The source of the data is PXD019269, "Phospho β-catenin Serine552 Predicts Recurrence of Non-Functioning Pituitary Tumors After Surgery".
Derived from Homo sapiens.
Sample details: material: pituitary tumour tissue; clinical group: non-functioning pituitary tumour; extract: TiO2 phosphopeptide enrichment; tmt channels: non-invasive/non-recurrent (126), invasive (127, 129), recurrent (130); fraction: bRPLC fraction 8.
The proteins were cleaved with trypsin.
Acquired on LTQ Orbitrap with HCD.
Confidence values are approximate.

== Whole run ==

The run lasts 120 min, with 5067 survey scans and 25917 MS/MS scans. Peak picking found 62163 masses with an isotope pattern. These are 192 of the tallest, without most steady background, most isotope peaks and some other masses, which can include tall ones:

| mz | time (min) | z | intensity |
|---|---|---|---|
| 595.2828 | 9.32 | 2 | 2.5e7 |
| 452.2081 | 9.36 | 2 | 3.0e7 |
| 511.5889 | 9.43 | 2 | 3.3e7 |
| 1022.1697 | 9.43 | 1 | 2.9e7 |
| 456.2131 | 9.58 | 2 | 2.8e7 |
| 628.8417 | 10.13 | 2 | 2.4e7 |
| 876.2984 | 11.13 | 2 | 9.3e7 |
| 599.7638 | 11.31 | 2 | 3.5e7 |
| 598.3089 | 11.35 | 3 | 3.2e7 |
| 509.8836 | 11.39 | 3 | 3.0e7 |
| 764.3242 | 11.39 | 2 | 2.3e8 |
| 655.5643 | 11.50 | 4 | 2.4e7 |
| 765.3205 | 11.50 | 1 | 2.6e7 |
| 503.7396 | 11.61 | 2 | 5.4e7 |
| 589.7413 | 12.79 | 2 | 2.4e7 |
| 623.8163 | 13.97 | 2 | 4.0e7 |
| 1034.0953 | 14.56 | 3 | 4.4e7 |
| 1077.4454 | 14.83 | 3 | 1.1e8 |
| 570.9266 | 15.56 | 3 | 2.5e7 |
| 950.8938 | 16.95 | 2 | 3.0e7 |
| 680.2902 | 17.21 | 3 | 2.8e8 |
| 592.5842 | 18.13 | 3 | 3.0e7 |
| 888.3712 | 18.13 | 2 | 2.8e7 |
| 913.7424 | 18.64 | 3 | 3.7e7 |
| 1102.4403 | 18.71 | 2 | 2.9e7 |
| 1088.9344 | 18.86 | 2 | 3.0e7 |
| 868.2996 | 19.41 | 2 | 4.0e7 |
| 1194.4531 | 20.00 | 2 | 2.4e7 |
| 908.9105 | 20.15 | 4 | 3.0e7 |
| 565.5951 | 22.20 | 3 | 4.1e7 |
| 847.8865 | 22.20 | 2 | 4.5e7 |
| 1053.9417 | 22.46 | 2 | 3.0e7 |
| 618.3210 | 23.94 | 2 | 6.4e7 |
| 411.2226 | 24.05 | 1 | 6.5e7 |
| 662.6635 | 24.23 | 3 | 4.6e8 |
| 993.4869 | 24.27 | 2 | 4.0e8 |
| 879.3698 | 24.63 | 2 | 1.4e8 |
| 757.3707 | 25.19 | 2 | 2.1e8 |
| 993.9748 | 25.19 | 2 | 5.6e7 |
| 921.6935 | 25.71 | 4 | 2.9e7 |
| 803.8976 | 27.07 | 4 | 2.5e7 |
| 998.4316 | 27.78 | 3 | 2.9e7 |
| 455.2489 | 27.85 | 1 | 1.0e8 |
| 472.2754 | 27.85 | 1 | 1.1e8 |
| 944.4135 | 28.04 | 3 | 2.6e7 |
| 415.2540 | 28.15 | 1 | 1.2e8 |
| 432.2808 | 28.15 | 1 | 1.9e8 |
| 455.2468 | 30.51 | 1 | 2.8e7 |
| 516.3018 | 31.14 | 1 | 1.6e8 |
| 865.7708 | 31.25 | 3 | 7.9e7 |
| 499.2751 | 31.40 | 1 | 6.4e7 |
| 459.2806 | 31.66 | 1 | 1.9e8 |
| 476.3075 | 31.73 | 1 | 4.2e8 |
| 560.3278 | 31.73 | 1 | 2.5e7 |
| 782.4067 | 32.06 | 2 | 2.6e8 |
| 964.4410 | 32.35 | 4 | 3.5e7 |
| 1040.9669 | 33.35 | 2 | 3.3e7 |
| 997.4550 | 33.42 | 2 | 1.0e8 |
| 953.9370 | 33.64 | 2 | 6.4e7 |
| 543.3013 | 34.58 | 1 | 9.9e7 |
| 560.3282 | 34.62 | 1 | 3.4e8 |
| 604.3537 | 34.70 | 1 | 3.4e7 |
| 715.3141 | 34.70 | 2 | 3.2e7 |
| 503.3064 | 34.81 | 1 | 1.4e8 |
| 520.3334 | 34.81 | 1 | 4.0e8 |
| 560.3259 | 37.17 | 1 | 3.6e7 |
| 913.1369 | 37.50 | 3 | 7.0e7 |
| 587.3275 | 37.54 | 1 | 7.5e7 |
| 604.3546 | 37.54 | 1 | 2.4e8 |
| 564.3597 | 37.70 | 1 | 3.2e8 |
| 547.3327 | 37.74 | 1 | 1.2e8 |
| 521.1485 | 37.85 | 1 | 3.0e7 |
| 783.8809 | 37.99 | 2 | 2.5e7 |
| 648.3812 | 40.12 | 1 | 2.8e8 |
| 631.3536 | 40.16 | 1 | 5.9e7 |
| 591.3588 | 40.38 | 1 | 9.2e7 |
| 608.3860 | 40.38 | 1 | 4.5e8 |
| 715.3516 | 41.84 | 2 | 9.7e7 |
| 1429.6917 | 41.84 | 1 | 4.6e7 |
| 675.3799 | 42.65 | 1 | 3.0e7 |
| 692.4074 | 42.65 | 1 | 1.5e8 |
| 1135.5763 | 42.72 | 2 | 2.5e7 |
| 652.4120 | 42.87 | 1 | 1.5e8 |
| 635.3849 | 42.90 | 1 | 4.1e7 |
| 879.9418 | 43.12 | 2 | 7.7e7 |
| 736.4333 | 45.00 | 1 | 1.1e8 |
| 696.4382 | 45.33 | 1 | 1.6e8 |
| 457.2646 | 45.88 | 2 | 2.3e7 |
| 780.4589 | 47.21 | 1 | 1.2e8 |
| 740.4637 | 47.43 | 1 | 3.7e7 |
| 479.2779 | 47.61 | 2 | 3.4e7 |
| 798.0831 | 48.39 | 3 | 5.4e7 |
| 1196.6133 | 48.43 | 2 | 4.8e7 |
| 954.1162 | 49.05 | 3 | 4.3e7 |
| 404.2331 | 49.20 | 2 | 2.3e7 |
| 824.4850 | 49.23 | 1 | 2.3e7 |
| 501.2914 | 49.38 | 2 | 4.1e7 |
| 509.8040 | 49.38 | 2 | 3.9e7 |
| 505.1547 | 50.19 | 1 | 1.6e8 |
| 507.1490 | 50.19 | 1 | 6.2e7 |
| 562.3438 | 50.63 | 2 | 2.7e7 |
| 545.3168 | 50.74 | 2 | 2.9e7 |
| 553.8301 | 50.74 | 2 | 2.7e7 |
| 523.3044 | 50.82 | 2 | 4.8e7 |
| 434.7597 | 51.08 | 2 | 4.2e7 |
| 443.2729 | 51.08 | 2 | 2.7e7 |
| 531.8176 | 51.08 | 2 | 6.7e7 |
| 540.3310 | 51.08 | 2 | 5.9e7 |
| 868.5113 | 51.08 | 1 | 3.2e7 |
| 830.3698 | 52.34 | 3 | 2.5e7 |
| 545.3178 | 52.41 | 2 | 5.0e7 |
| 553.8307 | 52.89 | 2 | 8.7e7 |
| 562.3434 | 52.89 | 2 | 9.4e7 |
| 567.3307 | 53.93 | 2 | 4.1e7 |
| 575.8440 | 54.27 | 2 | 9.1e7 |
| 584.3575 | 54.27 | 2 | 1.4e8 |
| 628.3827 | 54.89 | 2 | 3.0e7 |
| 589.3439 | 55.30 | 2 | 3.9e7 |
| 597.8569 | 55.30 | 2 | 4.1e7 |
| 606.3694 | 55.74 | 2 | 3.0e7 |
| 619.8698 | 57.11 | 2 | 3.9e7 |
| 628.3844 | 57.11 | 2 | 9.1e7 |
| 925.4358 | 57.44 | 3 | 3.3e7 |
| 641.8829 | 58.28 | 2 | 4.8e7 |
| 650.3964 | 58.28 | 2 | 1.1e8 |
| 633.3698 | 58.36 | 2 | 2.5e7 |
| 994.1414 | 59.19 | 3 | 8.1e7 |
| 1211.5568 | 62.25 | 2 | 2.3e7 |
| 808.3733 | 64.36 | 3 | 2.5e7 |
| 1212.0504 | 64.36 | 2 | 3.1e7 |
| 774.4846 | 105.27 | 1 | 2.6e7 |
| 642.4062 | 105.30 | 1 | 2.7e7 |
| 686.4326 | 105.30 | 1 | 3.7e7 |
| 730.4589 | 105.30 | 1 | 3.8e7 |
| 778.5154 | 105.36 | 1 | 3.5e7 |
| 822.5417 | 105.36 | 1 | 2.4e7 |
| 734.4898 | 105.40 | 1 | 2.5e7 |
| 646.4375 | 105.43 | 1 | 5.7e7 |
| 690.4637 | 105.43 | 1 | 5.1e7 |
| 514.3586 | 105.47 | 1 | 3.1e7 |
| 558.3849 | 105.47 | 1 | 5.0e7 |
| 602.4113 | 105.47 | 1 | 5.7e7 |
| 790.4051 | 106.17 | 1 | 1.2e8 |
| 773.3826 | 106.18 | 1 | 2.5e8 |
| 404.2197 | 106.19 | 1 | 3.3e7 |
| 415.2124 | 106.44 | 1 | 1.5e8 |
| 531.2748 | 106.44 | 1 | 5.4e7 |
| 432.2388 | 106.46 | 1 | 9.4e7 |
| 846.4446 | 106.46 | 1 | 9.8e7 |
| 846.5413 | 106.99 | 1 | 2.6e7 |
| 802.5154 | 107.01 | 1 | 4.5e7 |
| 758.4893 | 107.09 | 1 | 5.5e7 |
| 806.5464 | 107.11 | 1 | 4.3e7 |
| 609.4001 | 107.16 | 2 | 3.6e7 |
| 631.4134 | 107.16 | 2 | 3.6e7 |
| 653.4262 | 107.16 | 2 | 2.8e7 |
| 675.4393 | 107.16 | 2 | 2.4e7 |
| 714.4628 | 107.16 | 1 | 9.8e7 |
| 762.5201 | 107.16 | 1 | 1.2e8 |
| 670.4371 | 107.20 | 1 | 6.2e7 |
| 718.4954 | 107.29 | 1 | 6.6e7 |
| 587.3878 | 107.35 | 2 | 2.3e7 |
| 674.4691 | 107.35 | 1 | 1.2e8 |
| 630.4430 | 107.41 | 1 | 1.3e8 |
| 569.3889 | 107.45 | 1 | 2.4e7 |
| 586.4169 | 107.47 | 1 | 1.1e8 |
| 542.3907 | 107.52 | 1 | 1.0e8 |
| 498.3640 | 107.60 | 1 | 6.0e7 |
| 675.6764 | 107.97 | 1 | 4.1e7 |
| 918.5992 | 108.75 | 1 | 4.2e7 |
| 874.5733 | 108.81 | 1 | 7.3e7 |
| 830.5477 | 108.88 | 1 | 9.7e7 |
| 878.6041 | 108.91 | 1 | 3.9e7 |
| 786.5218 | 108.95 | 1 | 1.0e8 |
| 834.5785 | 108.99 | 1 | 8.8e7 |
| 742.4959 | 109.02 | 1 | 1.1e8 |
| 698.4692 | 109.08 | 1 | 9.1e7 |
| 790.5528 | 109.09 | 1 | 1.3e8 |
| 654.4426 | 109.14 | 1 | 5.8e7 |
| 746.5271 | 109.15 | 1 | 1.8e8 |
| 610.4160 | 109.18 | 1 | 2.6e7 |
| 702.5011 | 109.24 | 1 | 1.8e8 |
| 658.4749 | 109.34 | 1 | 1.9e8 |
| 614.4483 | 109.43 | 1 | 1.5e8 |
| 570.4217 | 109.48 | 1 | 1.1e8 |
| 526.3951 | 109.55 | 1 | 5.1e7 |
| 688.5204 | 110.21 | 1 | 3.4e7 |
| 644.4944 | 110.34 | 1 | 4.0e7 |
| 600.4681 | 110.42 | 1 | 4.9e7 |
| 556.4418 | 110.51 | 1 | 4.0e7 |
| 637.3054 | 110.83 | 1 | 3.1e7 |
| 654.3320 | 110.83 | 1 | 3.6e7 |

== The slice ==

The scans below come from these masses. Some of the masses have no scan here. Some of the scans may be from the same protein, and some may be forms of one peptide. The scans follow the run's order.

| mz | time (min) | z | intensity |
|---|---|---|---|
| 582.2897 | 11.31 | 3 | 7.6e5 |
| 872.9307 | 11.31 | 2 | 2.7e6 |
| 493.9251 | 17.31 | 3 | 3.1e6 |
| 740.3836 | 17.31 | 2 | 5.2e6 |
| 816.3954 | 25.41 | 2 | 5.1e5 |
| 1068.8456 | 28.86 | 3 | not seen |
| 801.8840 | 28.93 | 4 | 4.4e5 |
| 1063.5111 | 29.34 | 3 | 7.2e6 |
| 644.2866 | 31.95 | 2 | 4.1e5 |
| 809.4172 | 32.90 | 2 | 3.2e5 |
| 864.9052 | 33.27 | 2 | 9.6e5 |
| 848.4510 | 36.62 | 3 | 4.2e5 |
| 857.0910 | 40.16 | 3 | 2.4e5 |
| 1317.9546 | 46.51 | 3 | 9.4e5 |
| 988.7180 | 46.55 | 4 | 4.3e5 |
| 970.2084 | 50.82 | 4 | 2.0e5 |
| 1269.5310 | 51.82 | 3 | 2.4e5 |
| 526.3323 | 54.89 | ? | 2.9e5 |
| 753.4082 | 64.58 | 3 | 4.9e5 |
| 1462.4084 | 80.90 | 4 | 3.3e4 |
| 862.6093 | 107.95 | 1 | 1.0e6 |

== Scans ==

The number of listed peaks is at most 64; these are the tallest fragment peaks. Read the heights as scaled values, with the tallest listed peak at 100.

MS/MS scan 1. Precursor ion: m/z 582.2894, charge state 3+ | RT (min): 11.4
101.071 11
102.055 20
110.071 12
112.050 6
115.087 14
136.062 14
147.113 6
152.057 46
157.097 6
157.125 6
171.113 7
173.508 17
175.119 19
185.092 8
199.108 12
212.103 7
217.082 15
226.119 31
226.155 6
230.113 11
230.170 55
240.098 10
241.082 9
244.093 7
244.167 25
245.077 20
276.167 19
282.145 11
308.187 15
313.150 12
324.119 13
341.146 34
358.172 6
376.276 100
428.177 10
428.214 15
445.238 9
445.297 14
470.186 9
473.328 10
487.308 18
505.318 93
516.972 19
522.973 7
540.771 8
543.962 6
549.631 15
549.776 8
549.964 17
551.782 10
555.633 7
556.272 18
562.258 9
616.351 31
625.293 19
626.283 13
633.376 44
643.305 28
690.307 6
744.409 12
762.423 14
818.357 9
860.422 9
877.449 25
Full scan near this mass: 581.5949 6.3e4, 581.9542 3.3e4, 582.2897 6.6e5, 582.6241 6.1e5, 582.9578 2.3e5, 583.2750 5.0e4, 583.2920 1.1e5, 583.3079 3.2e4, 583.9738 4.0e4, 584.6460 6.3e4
Annotation: immonium Q at 101.071, immonium E at 102.055, SP-CO internal at 157.097, a2+ at 171.113, SP internal at 185.092, b2+ at 199.108, TQ-H2O internal at 212.103, DE-CO internal at 217.082, PQ internal at 226.119, TQ internal at 230.113, whole tag at 230.170, QD internal at 244.093, DE internal at 245.077, b3-H2O+ at 282.145, y3-H2O++ at 308.187, QSP internal at 313.150, PQD internal at 341.146, TQQ internal at 358.172, y1+ at 376.276, SPQD internal at 428.177, b4+ at 428.214, PQDE internal at 470.186, y2-H2O+ at 487.308, y2+ at 505.318, y7++ at 551.782, b5+ at 556.272, y3-NH3+ at 616.351, b6-H2O+ at 625.293, b6-NH3+ at 626.283, y3+ at 633.376, b6+ at 643.305, y4-H2O+ at 744.409, y4+ at 762.423, y5-NH3+ at 860.422, y5+ at 877.449
First choice: PTTQQSPQDEQEK[+229.1629] - 99%

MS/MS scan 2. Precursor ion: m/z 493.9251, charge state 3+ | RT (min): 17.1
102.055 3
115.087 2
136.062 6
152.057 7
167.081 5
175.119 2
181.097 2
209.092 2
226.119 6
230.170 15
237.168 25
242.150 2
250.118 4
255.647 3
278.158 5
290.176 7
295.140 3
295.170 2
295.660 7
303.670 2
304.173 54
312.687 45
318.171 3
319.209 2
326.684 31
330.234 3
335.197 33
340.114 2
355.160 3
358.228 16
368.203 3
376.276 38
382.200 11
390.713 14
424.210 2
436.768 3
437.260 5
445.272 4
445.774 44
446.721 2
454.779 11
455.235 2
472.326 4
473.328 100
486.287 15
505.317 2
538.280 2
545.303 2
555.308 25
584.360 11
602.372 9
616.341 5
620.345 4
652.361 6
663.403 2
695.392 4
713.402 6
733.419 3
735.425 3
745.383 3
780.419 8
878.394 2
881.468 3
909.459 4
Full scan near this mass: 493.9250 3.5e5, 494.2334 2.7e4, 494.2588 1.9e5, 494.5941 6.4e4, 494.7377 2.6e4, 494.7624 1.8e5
Annotation: immonium E at 102.055, PQ internal at 226.119, whole tag at 230.170, y2++ at 237.168, a1+ at 330.234, PQE internal at 355.160, b1+ at 358.228, y1+ at 376.276, y2+ at 473.328, b2+ at 486.287, b3-H3PO4+ at 555.308, y3-H2O+ at 584.360, y3+ at 602.372, b4-H3PO4+ at 652.361, y4-NH3+ at 713.402, b5-H3PO4+ at 780.419, b5+ at 878.394, b6-H3PO4+ at 909.459
First choice: [+229.1629]-QQS[+79.9663]PQEPK[+229.1629] - 99%

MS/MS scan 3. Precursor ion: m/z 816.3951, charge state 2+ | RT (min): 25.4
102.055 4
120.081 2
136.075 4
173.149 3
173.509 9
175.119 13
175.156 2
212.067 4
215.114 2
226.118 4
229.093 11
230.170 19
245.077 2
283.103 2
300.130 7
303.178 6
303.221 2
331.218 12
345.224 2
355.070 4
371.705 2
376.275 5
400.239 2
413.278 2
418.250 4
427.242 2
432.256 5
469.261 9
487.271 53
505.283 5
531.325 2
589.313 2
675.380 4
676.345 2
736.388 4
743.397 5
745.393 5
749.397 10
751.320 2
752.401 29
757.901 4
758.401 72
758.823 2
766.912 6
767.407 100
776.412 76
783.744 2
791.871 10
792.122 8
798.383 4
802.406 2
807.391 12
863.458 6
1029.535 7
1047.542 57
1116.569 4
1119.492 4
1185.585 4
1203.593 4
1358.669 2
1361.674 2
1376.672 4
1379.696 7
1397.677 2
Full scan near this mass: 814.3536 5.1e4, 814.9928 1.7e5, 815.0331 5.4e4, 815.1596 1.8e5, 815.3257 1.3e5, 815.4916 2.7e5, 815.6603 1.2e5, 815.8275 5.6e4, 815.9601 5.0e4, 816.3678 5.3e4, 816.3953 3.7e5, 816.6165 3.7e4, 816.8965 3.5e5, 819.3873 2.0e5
Annotation: y1+ at 175.119, y2-NH3+ at 215.114, whole tag at 230.170, a1+ at 303.221, b1+ at 331.218, y3+ at 345.224, b2-H2O+ at 400.239, b2+ at 418.250, y4+ at 432.256, b3-H3PO4+ at 487.271, y5+ at 531.325, y7+ at 675.380, b5-H2O+ at 751.320, parent-H3PO4++ at 767.407, parent-H2O++ at 807.391, y9+ at 863.458, y11-H2O+ at 1029.535, y11+ at 1047.542, y12-H3PO4+ at 1116.569, y13-H3PO4+ at 1203.593
First choice: [+229.1629]-TSS[+79.9663]PSSTGSVSLGR - 95%

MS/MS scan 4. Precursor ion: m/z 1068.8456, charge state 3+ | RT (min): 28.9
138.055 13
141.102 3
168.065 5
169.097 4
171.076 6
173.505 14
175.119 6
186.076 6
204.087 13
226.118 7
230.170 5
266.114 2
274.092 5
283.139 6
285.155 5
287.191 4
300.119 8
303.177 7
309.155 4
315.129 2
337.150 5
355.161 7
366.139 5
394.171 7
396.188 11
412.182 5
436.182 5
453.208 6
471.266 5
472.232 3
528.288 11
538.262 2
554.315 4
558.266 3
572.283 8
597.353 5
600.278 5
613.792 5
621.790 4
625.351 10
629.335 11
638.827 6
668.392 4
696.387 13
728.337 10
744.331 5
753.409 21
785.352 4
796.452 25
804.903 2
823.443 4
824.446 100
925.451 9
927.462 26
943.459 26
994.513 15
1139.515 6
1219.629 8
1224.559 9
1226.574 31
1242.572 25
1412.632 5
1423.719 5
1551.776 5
Annotation: PA-CO internal at 141.102, PA internal at 169.097, P[+15.9949]G internal at 171.076, y1+ at 175.119, PQ internal at 226.118, whole tag at 230.170, GPQ internal at 283.139, b1+ at 287.191, GEP[+15.9949] internal at 300.119, y3+ at 303.177, P[+15.9949]GPQ internal at 396.188, P[+15.9949]GPQG internal at 453.208, y5+ at 471.266, y6+ at 528.288, b4+ at 554.315, PQGFQ internal at 558.266, a5+ at 597.353, P[+15.9949]GPQGF internal at 600.278, y13++ at 613.792, b5+ at 625.351, y7+ at 629.335, a6+ at 668.392, b6+ at 696.387, b7+ at 753.409, a8+ at 796.452, b8+ at 824.446, y10+ at 927.462, b10+ at 994.513, b12+ at 1219.629, y13+ at 1226.574, y15+ at 1412.632, b14+ at 1423.719, b15+ at 1551.776
First choice: [+229.1629]-GPP[+15.9949]GAAGAP[+15.9949]GPQGFQGP[+15.9949]AGEP[+15.9949]GEP[+15.9949]GQTGPAGAR - 70%

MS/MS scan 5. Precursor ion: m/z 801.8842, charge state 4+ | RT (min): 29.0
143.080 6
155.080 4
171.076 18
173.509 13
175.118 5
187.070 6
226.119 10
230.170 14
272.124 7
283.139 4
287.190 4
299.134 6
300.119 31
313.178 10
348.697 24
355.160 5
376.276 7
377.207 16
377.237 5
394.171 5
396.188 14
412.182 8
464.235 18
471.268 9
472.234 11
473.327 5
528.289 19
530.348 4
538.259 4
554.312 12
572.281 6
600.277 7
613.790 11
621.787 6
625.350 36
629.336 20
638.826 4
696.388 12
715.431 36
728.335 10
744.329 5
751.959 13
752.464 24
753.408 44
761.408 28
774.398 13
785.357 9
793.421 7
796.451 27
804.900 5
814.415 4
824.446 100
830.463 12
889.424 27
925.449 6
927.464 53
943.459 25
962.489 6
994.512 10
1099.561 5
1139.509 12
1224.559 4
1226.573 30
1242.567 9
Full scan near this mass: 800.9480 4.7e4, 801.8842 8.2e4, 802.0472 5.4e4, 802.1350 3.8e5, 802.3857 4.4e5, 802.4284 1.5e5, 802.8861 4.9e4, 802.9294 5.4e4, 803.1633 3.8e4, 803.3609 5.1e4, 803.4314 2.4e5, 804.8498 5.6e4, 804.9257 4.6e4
Annotation: AA internal at 143.080, GP internal at 155.080, P[+15.9949]G internal at 171.076, y1+ at 175.118, GE internal at 187.070, PQ internal at 226.119, whole tag at 230.170, GPQ internal at 283.139, b1+ at 287.190, QGP[+15.9949] internal at 299.134, GEP[+15.9949] internal at 300.119, P[+15.9949]GPQ internal at 396.188, y10++ at 464.235, y5+ at 471.268, y6+ at 528.289, b4+ at 554.312, P[+15.9949]GPQGF internal at 600.277, y13++ at 613.790, b5+ at 625.350, y7+ at 629.336, b6+ at 696.388, b7+ at 753.408, a8+ at 796.451, y9+ at 814.415, b8+ at 824.446, y10+ at 927.464, b10+ at 994.512, y13+ at 1226.573
First choice: [+229.1629]-GPP[+15.9949]GAAGAP[+15.9949]GPQGFQGP[+15.9949]AGEP[+15.9949]GEP[+15.9949]GQTGPAGAR - 35%

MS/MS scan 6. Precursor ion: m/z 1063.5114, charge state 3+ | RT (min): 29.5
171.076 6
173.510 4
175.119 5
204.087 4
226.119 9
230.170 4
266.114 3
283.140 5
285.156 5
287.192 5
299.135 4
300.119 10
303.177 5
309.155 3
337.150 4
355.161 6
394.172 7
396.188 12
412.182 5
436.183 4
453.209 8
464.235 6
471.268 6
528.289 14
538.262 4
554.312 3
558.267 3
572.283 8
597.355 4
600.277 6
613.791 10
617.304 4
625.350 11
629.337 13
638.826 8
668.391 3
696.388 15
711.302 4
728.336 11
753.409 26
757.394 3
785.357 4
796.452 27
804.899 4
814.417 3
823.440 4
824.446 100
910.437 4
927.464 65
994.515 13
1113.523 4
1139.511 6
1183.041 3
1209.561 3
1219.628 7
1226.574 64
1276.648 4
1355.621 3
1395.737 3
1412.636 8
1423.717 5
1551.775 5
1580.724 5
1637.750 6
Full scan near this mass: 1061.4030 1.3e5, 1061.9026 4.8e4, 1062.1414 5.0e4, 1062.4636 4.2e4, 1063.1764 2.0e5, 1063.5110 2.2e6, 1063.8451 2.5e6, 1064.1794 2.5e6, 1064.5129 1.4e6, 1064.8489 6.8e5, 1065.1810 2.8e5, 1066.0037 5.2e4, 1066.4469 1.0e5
Annotation: P[+15.9949]G internal at 171.076, y1+ at 175.119, PQ internal at 226.119, whole tag at 230.170, GPQ internal at 283.140, b1+ at 287.192, P[+15.9949]GQ internal at 299.135, GEP[+15.9949] internal at 300.119, y3+ at 303.177, PAGE internal at 355.161, P[+15.9949]GPQ internal at 396.188, P[+15.9949]GPQG internal at 453.209, y10++ at 464.235, y5+ at 471.268, y6+ at 528.289, b4+ at 554.312, PQGFQ internal at 558.267, a5+ at 597.355, P[+15.9949]GPQGF internal at 600.277, y13++ at 613.791, b5+ at 625.350, y7+ at 629.337, a6+ at 668.391, b6+ at 696.388, b7+ at 753.409, y8+ at 757.394, a8+ at 796.452, y9+ at 814.417, b8+ at 824.446, y10-NH3+ at 910.437, y10+ at 927.464, b10+ at 994.515, y12+ at 1113.523, y25++ at 1183.041, b12+ at 1219.628, y13+ at 1226.574, b13+ at 1276.648, y14+ at 1355.621, y15+ at 1412.636, b14+ at 1423.717, b15+ at 1551.775, y17+ at 1580.724, y18+ at 1637.750
First choice: [+229.1629]-GPP[+15.9949]GAAGAP[+15.9949]GPQGFQGPAGEP[+15.9949]GEP[+15.9949]GQTGPAGAR - 70%

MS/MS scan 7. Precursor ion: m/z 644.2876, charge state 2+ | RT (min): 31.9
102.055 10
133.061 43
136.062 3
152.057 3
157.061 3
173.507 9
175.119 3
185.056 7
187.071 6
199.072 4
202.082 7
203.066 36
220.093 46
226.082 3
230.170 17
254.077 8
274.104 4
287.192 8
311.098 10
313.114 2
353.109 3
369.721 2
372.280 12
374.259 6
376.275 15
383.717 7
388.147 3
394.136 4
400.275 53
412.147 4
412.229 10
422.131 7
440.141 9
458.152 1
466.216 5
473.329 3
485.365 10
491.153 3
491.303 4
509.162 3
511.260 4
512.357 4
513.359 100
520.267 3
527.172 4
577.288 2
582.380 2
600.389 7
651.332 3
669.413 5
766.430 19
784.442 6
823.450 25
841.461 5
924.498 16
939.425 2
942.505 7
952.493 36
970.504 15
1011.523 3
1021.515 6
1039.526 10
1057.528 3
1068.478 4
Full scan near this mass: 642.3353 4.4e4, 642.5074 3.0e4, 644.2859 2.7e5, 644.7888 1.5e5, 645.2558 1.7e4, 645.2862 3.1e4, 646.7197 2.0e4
Annotation: immonium E at 102.055, y1+ at 133.061, GE internal at 187.071, y2-H2O+ at 202.082, y2-NH3+ at 203.066, y2+ at 220.093, whole tag at 230.170, GES internal at 274.104, b1+ at 287.192, a2+ at 372.280, y4-H2O+ at 388.147, b2+ at 400.275, a3+ at 485.365, b3+ at 513.359, b4-H2O+ at 582.380, b4+ at 600.389, b5-H3PO4+ at 669.413, b6-H3PO4+ at 784.442, b7-H3PO4+ at 841.461, b8-H3PO4+ at 970.504, b9-H3PO4+ at 1057.528, b8+ at 1068.478
First choice: [+229.1629]-GIISS[+79.9663]DGESN - 98%

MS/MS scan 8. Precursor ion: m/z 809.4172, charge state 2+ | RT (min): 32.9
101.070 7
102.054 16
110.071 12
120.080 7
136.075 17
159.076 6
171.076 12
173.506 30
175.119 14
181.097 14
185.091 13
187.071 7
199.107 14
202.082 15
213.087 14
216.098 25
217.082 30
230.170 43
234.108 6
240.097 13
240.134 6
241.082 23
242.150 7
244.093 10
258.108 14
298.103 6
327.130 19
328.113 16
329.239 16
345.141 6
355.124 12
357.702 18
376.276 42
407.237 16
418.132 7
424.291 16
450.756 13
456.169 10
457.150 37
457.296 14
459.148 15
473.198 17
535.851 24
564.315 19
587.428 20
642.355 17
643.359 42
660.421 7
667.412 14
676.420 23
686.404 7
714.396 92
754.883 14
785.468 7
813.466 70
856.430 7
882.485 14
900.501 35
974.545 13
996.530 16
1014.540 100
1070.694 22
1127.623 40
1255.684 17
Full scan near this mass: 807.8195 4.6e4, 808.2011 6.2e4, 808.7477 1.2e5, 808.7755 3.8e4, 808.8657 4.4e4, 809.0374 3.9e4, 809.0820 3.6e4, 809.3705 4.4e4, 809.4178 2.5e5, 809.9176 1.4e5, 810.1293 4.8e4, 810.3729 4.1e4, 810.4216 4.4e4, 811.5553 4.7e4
Annotation: immonium Q at 101.070, y1-H2O+ at 102.054, GE-CO internal at 159.076, GE internal at 187.071, SN internal at 202.082, y2-H2O+ at 216.098, y2-NH3+ at 217.082, whole tag at 230.170, y2+ at 234.108, QE-H2O internal at 240.097, IQ internal at 242.150, EN internal at 244.093, QE internal at 258.108, b1+ at 329.239, y3-H2O+ at 345.141, b2+ at 457.296, y4-H2O+ at 473.198, b4+ at 643.359, a5+ at 686.404, b5+ at 714.396, a6+ at 785.468, b6+ at 813.466, b7-H2O+ at 882.485, b7+ at 900.501, b8-H2O+ at 996.530, b8+ at 1014.540, b9+ at 1127.623, b10+ at 1255.684
First choice: [+229.1629]-VQGEAVSNIQENT - 99%

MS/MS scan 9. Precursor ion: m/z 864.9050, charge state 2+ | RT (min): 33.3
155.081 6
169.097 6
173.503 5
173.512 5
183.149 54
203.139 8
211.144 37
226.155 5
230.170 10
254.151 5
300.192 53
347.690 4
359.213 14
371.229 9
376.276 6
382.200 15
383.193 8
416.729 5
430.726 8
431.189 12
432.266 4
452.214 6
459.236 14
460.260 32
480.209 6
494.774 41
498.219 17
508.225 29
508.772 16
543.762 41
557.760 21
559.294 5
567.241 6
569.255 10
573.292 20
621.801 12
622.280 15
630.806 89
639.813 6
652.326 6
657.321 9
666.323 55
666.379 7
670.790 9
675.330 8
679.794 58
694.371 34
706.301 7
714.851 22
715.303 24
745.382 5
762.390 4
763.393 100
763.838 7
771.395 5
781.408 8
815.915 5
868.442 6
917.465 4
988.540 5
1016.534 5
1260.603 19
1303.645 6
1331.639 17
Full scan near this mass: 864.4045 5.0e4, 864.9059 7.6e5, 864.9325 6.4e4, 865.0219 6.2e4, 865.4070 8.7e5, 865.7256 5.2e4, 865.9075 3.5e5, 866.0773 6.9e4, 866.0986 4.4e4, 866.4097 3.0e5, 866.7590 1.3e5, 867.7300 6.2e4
Annotation: PG internal at 155.081, AP internal at 169.097, PI-CO internal at 183.149, y2+ at 203.139, PI internal at 211.144, whole tag at 230.170, PGV internal at 254.151, y3+ at 300.192, b1+ at 359.213, y4+ at 371.229, PGVE internal at 383.193, a2+ at 432.266, b7-H3PO4++ at 459.236, b2+ at 460.260, PGVED internal at 498.219, b7++ at 508.225, b8-H3PO4++ at 508.772, b8++ at 557.760, PGVEDA internal at 569.255, b9-H3PO4++ at 573.292, b9++ at 622.280, b10-H3PO4++ at 630.806, b11-H3PO4++ at 666.323, a4+ at 666.379, b10-H2O++ at 670.790, b10++ at 679.794, b4+ at 694.371, b11-H2O++ at 706.301, b12-H3PO4++ at 714.851, b5-H3PO4+ at 763.393, b12++ at 763.838, y8+ at 771.395, parent-H3PO4++ at 815.915, y9+ at 868.442, b7-H3PO4+ at 917.465, b8-H3PO4+ at 1016.534, b10-H3PO4+ at 1260.603, b11-H3PO4+ at 1331.639
First choice: [+229.1629]-ETPHS[+79.9663]PGVEDAPIA - 99%

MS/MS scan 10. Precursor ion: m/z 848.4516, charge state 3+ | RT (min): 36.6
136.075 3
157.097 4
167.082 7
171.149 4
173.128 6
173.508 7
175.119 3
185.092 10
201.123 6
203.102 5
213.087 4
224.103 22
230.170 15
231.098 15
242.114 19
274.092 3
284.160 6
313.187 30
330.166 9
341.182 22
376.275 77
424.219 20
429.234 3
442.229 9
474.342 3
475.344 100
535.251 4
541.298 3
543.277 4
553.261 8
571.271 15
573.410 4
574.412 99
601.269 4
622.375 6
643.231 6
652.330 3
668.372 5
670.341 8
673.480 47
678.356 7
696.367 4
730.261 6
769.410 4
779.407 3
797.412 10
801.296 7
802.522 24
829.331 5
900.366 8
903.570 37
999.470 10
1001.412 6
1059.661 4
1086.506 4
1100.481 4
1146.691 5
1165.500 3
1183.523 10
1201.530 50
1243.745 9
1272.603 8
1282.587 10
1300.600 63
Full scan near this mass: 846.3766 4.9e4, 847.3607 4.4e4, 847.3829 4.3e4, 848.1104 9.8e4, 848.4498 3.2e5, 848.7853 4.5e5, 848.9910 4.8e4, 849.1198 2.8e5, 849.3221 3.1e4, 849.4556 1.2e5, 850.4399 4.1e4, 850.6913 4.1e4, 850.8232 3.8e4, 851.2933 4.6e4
Annotation: GV internal at 157.097, PS-H2O internal at 167.082, a2+ at 173.128, PS internal at 185.092, b2+ at 201.123, TT internal at 203.102, TE-H2O internal at 213.087, PSG-H2O internal at 224.103, whole tag at 230.170, TE internal at 231.098, PSG internal at 242.114, b3-H2O+ at 284.160, VTE internal at 330.166, VPSG internal at 341.182, y1+ at 376.275, VTEV internal at 429.234, PSGVT internal at 442.229, y2+ at 475.344, b6-H2O+ at 541.298, PSGVTE internal at 571.271, y3+ at 574.412, b12++ at 601.269, y10++ at 622.375, a7+ at 668.372, y4+ at 673.480, b7-H2O+ at 678.356, b7+ at 696.367, b8-H2O+ at 779.407, b8+ at 797.412, y5+ at 802.522, y6+ at 903.570, b10+ at 999.470, y8+ at 1059.661, b11+ at 1086.506, y9+ at 1146.691, b12-H2O+ at 1183.523, b12+ at 1201.530, y10+ at 1243.745, a13+ at 1272.603, b13-H2O+ at 1282.587, b13+ at 1300.600
First choice: VTTVASHTSDSDVPSGVTEVVVK[+229.1629] - 99%

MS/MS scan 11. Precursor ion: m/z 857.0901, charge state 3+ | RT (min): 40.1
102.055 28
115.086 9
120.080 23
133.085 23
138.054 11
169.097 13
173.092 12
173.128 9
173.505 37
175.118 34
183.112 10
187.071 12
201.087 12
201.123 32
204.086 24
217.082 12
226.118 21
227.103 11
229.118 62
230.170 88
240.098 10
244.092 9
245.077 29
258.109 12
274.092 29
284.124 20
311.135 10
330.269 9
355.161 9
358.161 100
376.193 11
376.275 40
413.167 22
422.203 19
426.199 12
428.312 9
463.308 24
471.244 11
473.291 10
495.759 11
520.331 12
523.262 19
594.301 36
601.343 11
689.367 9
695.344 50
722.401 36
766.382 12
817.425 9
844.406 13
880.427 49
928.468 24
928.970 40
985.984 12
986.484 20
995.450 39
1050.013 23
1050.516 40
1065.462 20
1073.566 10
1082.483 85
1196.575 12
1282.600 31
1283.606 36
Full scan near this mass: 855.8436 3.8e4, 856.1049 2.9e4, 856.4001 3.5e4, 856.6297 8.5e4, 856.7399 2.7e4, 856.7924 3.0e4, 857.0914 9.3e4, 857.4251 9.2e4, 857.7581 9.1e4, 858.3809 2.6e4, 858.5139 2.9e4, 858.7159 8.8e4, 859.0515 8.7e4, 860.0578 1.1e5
Annotation: immonium E at 102.055, immonium F at 120.080, AT internal at 173.092, y1+ at 175.118, a2+ at 201.123, SE internal at 217.082, b2+ at 229.118, whole tag at 230.170, QD internal at 244.092, DE internal at 245.077, b3+ at 358.161, y3+ at 376.193, b4+ at 471.244, DK[+229.1629] internal at 473.291, y4+ at 523.262, y5+ at 594.301, DK[+229.1629]SE internal at 689.367, y6+ at 695.344, y7+ at 766.382, y8+ at 880.427, y15++ at 928.468, y15++ M+1 at 928.970, y16++ at 985.984, y16++ M+1 at 986.484, y9+ at 995.450, y17++ at 1050.013, y17++ M+1 at 1050.516, y10-NH3+ at 1065.462, y10+ at 1082.483, y12+ at 1282.600, y12+ M+1 at 1283.606
First choice: LDELQDK[+229.1629]SESLSDNATAFSNR - 99%

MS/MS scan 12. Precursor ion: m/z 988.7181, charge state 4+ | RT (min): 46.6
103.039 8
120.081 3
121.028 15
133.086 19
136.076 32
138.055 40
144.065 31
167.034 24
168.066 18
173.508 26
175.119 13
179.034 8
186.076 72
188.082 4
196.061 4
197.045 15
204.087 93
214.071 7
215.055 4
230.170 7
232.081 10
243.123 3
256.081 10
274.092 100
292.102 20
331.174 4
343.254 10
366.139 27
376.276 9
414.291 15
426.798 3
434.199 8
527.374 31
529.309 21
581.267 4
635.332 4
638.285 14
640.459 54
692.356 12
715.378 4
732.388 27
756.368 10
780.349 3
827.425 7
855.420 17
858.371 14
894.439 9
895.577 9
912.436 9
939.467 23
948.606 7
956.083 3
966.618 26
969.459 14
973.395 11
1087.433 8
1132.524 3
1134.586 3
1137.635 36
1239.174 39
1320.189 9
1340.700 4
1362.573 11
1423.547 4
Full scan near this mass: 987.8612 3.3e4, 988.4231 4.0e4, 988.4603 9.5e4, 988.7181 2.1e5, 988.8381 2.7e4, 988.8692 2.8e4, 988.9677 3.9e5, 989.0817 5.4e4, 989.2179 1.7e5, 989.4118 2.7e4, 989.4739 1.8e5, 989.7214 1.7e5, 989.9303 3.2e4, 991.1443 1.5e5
Annotation: HexNAc fragment oxonium at 138.055, HexNAc fragment oxonium at 144.065, HexNAc-2H2O oxonium at 168.066, y1+ at 175.119, HexNAc-H2O oxonium at 186.076, HexNAc oxonium at 204.087, whole tag at 230.170, NeuAc-H2O oxonium at 274.092, NeuAc oxonium at 292.102, b1+ at 343.254, HexHexNAc oxonium at 366.139, b2+ at 414.291, b3+ at 527.374, y5+ at 529.309, b4+ at 640.459, b7+ at 895.577, b8-H2O+ at 948.606, b8+ at 966.618, Y0++ at 1137.635, Y1++ at 1239.174
First choice: [+229.1629]-LAILPASAPPATSNPDPAVSR + O-linked sugar of composition HexNAc3Hex3NeuAc2 (+1677.587 Da) (site open) - 90%

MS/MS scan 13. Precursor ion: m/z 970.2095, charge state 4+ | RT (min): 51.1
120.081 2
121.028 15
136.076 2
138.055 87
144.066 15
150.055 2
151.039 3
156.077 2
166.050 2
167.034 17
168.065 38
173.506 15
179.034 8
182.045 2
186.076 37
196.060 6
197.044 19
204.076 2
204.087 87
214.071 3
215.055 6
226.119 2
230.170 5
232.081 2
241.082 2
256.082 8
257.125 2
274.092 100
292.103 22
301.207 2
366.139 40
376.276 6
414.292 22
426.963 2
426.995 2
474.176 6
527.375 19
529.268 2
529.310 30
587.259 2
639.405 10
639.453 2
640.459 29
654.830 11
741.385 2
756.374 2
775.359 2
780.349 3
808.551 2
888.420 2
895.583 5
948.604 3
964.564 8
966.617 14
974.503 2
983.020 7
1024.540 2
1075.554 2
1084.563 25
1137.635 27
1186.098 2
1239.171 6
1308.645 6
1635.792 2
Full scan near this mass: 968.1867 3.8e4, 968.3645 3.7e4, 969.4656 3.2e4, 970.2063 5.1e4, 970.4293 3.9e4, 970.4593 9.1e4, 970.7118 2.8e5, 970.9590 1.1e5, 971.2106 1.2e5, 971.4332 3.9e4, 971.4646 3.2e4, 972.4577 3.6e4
Annotation: HexNAc fragment oxonium at 138.055, HexNAc fragment oxonium at 144.066, HexNAc-2H2O oxonium at 168.065, HexNAc-H2O oxonium at 186.076, HexNAc oxonium at 204.087, whole tag at 230.170, NeuAc-H2O oxonium at 274.092, NeuAc oxonium at 292.103, HexHexNAc oxonium at 366.139, b2+ at 414.292, b3+ at 527.375, y5+ at 529.310, b4+ at 640.459, y13++ at 654.830, y7+ at 741.385, b6+ at 808.551, b7+ at 895.583, b8-H2O+ at 948.604, b8+ at 966.617, Y0++ at 1137.635, Y1++ at 1239.171, y13+ at 1308.645
First choice: [+229.1629]-LAILPASAPPATSNPDPAVSR and O-linked sugar of composition HexNAc2Hex2NeuAc3 (+1603.551 Da), position not fixed by the fragments - 90%

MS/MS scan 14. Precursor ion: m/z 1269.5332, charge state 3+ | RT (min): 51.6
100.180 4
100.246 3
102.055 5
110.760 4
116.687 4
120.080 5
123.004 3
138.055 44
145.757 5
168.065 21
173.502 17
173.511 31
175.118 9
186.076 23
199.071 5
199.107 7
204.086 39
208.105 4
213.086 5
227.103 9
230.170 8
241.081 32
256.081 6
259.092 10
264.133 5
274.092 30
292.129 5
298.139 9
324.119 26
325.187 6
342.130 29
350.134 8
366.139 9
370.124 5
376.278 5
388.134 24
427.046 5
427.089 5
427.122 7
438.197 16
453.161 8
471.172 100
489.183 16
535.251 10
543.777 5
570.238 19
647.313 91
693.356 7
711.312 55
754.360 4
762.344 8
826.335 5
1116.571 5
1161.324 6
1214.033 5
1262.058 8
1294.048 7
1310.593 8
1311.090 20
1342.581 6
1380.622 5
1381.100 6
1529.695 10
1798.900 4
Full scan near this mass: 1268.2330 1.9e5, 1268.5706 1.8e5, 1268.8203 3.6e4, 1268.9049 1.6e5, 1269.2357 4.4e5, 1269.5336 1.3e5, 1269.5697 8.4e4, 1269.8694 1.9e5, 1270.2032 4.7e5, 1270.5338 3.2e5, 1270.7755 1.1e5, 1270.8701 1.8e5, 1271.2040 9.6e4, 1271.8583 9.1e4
Annotation: a1+ at 102.055, immonium F at 120.080, y1+ at 175.118, b2-H2O+ at 241.081, b2+ at 259.092, PEA internal at 298.139, DPE-H2O internal at 324.119, DPE internal at 342.130, b3-H2O+ at 370.124, b3+ at 388.134, b4-H2O+ at 471.172, b4+ at 489.183, b5-H2O+ at 570.238, y5-CH4SO+ at 647.313, y5+ at 711.312, y6-CH4SO+ at 762.344, y6+ at 826.335, y21-CH4SO++ at 1262.058, y21++ at 1294.048, y22-CH4SO++ at 1310.593, y22-CH4SO++ M+1 at 1311.090, y22++ at 1342.581
First choice: [+42.0106]-SEETVPEAAS[+79.9663]PPPPQGQPYFDRFSEDDPEYM[+15.9949]R - 90%

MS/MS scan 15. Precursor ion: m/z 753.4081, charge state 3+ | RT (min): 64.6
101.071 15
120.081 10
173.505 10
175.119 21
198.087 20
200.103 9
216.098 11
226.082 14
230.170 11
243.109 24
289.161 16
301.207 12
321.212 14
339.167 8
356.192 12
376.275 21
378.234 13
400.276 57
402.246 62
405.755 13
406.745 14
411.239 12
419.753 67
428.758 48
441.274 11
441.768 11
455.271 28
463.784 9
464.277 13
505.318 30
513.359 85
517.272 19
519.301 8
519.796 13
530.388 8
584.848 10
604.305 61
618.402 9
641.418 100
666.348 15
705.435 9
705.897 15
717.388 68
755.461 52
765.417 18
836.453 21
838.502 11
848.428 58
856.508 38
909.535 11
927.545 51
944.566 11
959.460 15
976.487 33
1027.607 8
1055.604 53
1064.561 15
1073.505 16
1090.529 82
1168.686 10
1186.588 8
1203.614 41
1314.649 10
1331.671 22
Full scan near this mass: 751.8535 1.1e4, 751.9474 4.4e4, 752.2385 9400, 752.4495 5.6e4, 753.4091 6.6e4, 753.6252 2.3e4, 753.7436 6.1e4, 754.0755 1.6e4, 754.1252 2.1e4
Annotation: immonium Q at 101.071, y1+ at 175.119, NT-H2O internal at 198.087, AQ internal at 200.103, NT internal at 216.098, whole tag at 230.170, QN internal at 243.109, y2+ at 289.161, b1+ at 301.207, LQN internal at 356.192, b2+ at 400.276, y3+ at 402.246, b3+ at 513.359, y4+ at 517.272, y5+ at 604.305, b4+ at 641.418, y6+ at 717.388, b5+ at 755.461, b6-H2O+ at 838.502, y7+ at 848.428, b6+ at 856.508, b7-H2O+ at 909.535, b7+ at 927.545, y8-NH3+ at 959.460, y8+ at 976.487, a8+ at 1027.607, b8+ at 1055.604, y9-NH3+ at 1073.505, y9+ at 1090.529, b9+ at 1168.686, y10-NH3+ at 1186.588, y10+ at 1203.614, y11-NH3+ at 1314.649, y11+ at 1331.671
First choice: [+229.1629]-AVLQNTAQINQMLSDLNR - 99%

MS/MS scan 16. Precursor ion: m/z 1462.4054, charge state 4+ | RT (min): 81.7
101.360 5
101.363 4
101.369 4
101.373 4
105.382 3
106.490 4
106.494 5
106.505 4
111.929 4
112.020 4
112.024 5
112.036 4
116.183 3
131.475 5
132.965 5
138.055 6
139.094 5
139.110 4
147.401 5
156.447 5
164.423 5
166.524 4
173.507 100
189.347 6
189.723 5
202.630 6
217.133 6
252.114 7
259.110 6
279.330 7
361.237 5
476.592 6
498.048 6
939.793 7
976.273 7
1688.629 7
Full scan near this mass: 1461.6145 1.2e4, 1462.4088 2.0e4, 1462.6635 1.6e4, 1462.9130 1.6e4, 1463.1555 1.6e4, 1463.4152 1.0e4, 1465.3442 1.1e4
Annotation: none made
First choice: unassigned

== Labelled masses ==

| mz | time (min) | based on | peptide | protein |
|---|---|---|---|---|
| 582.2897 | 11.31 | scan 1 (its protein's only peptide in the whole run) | PTTQQSPQDEQEK[+229.1629] | VPS35 (rests on one peptide) |
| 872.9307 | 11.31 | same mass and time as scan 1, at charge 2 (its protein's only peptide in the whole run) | PTTQQSPQDEQEK[+229.1629] | VPS35 (rests on one peptide) |
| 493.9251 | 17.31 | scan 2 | [+229.1629]-QQS[+79.9663]PQEPK[+229.1629] | LIMA1 |
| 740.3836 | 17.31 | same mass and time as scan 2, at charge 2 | [+229.1629]-QQS[+79.9663]PQEPK[+229.1629] | LIMA1 |
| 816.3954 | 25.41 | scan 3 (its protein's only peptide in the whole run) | [+229.1629]-TSS[+79.9663]PSSTGSVSLGR | ABLIM2 (rests on one peptide) |
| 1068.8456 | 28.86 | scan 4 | [+229.1629]-GPP[+15.9949]GAAGAP[+15.9949]GPQGFQGP[+15.9949]AGEP[+15.9949]GEP[+15.9949]GQTGPAGAR (uncertain) | COL1A2, if the peptide is right |
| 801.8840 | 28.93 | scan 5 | [+229.1629]-GPP[+15.9949]GAAGAP[+15.9949]GPQGFQGP[+15.9949]AGEP[+15.9949]GEP[+15.9949]GQTGPAGAR (only a guess) | COL1A2, if the peptide is right |
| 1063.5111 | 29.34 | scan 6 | [+229.1629]-GPP[+15.9949]GAAGAP[+15.9949]GPQGFQGPAGEP[+15.9949]GEP[+15.9949]GQTGPAGAR (uncertain) | COL1A2, if the peptide is right |
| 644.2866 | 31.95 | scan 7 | [+229.1629]-GIISS[+79.9663]DGESN | HIRIP3 |
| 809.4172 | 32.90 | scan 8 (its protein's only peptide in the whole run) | [+229.1629]-VQGEAVSNIQENT | NACA (or a close relative) (rests on one peptide) |
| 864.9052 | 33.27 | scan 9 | [+229.1629]-ETPHS[+79.9663]PGVEDAPIA | LIMA1 |
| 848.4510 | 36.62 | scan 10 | VTTVASHTSDSDVPSGVTEVVVK[+229.1629] | CLU |
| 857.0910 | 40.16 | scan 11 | LDELQDK[+229.1629]SESLSDNATAFSNR | VAMP4 |
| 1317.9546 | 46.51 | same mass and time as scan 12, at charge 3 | [+229.1629]-LAILPASAPPATSNPDPAVSR, carrying O-linked sugar of composition HexNAc3Hex3NeuAc2 (+1677.587 Da) at an undetermined site | ITIH4 |
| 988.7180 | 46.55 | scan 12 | [+229.1629]-LAILPASAPPATSNPDPAVSR and O-linked sugar of composition HexNAc3Hex3NeuAc2 (+1677.587 Da), position not fixed by the fragments | ITIH4 |
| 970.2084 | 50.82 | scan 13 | [+229.1629]-LAILPASAPPATSNPDPAVSR with O-linked sugar of composition HexNAc2Hex2NeuAc3 (+1603.551 Da) (unlocalised) | ITIH4 |
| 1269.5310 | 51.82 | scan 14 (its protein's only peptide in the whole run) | [+42.0106]-SEETVPEAAS[+79.9663]PPPPQGQPYFDRFSEDDPEYM[+15.9949]R | ADD2 (rests on one peptide) |
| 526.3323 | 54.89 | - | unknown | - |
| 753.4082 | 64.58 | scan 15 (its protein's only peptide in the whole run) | [+229.1629]-AVLQNTAQINQMLSDLNR | RFX1 (rests on one peptide) |
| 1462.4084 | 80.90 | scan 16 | unknown | - |
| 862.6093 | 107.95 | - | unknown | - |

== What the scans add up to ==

- Scans 2 and 9: 2 peptides of LIM domain and actin-binding protein 1 (LIMA1, Q9UHB6). These scans cover residues 486-499 and 696-703 of its 759 residues.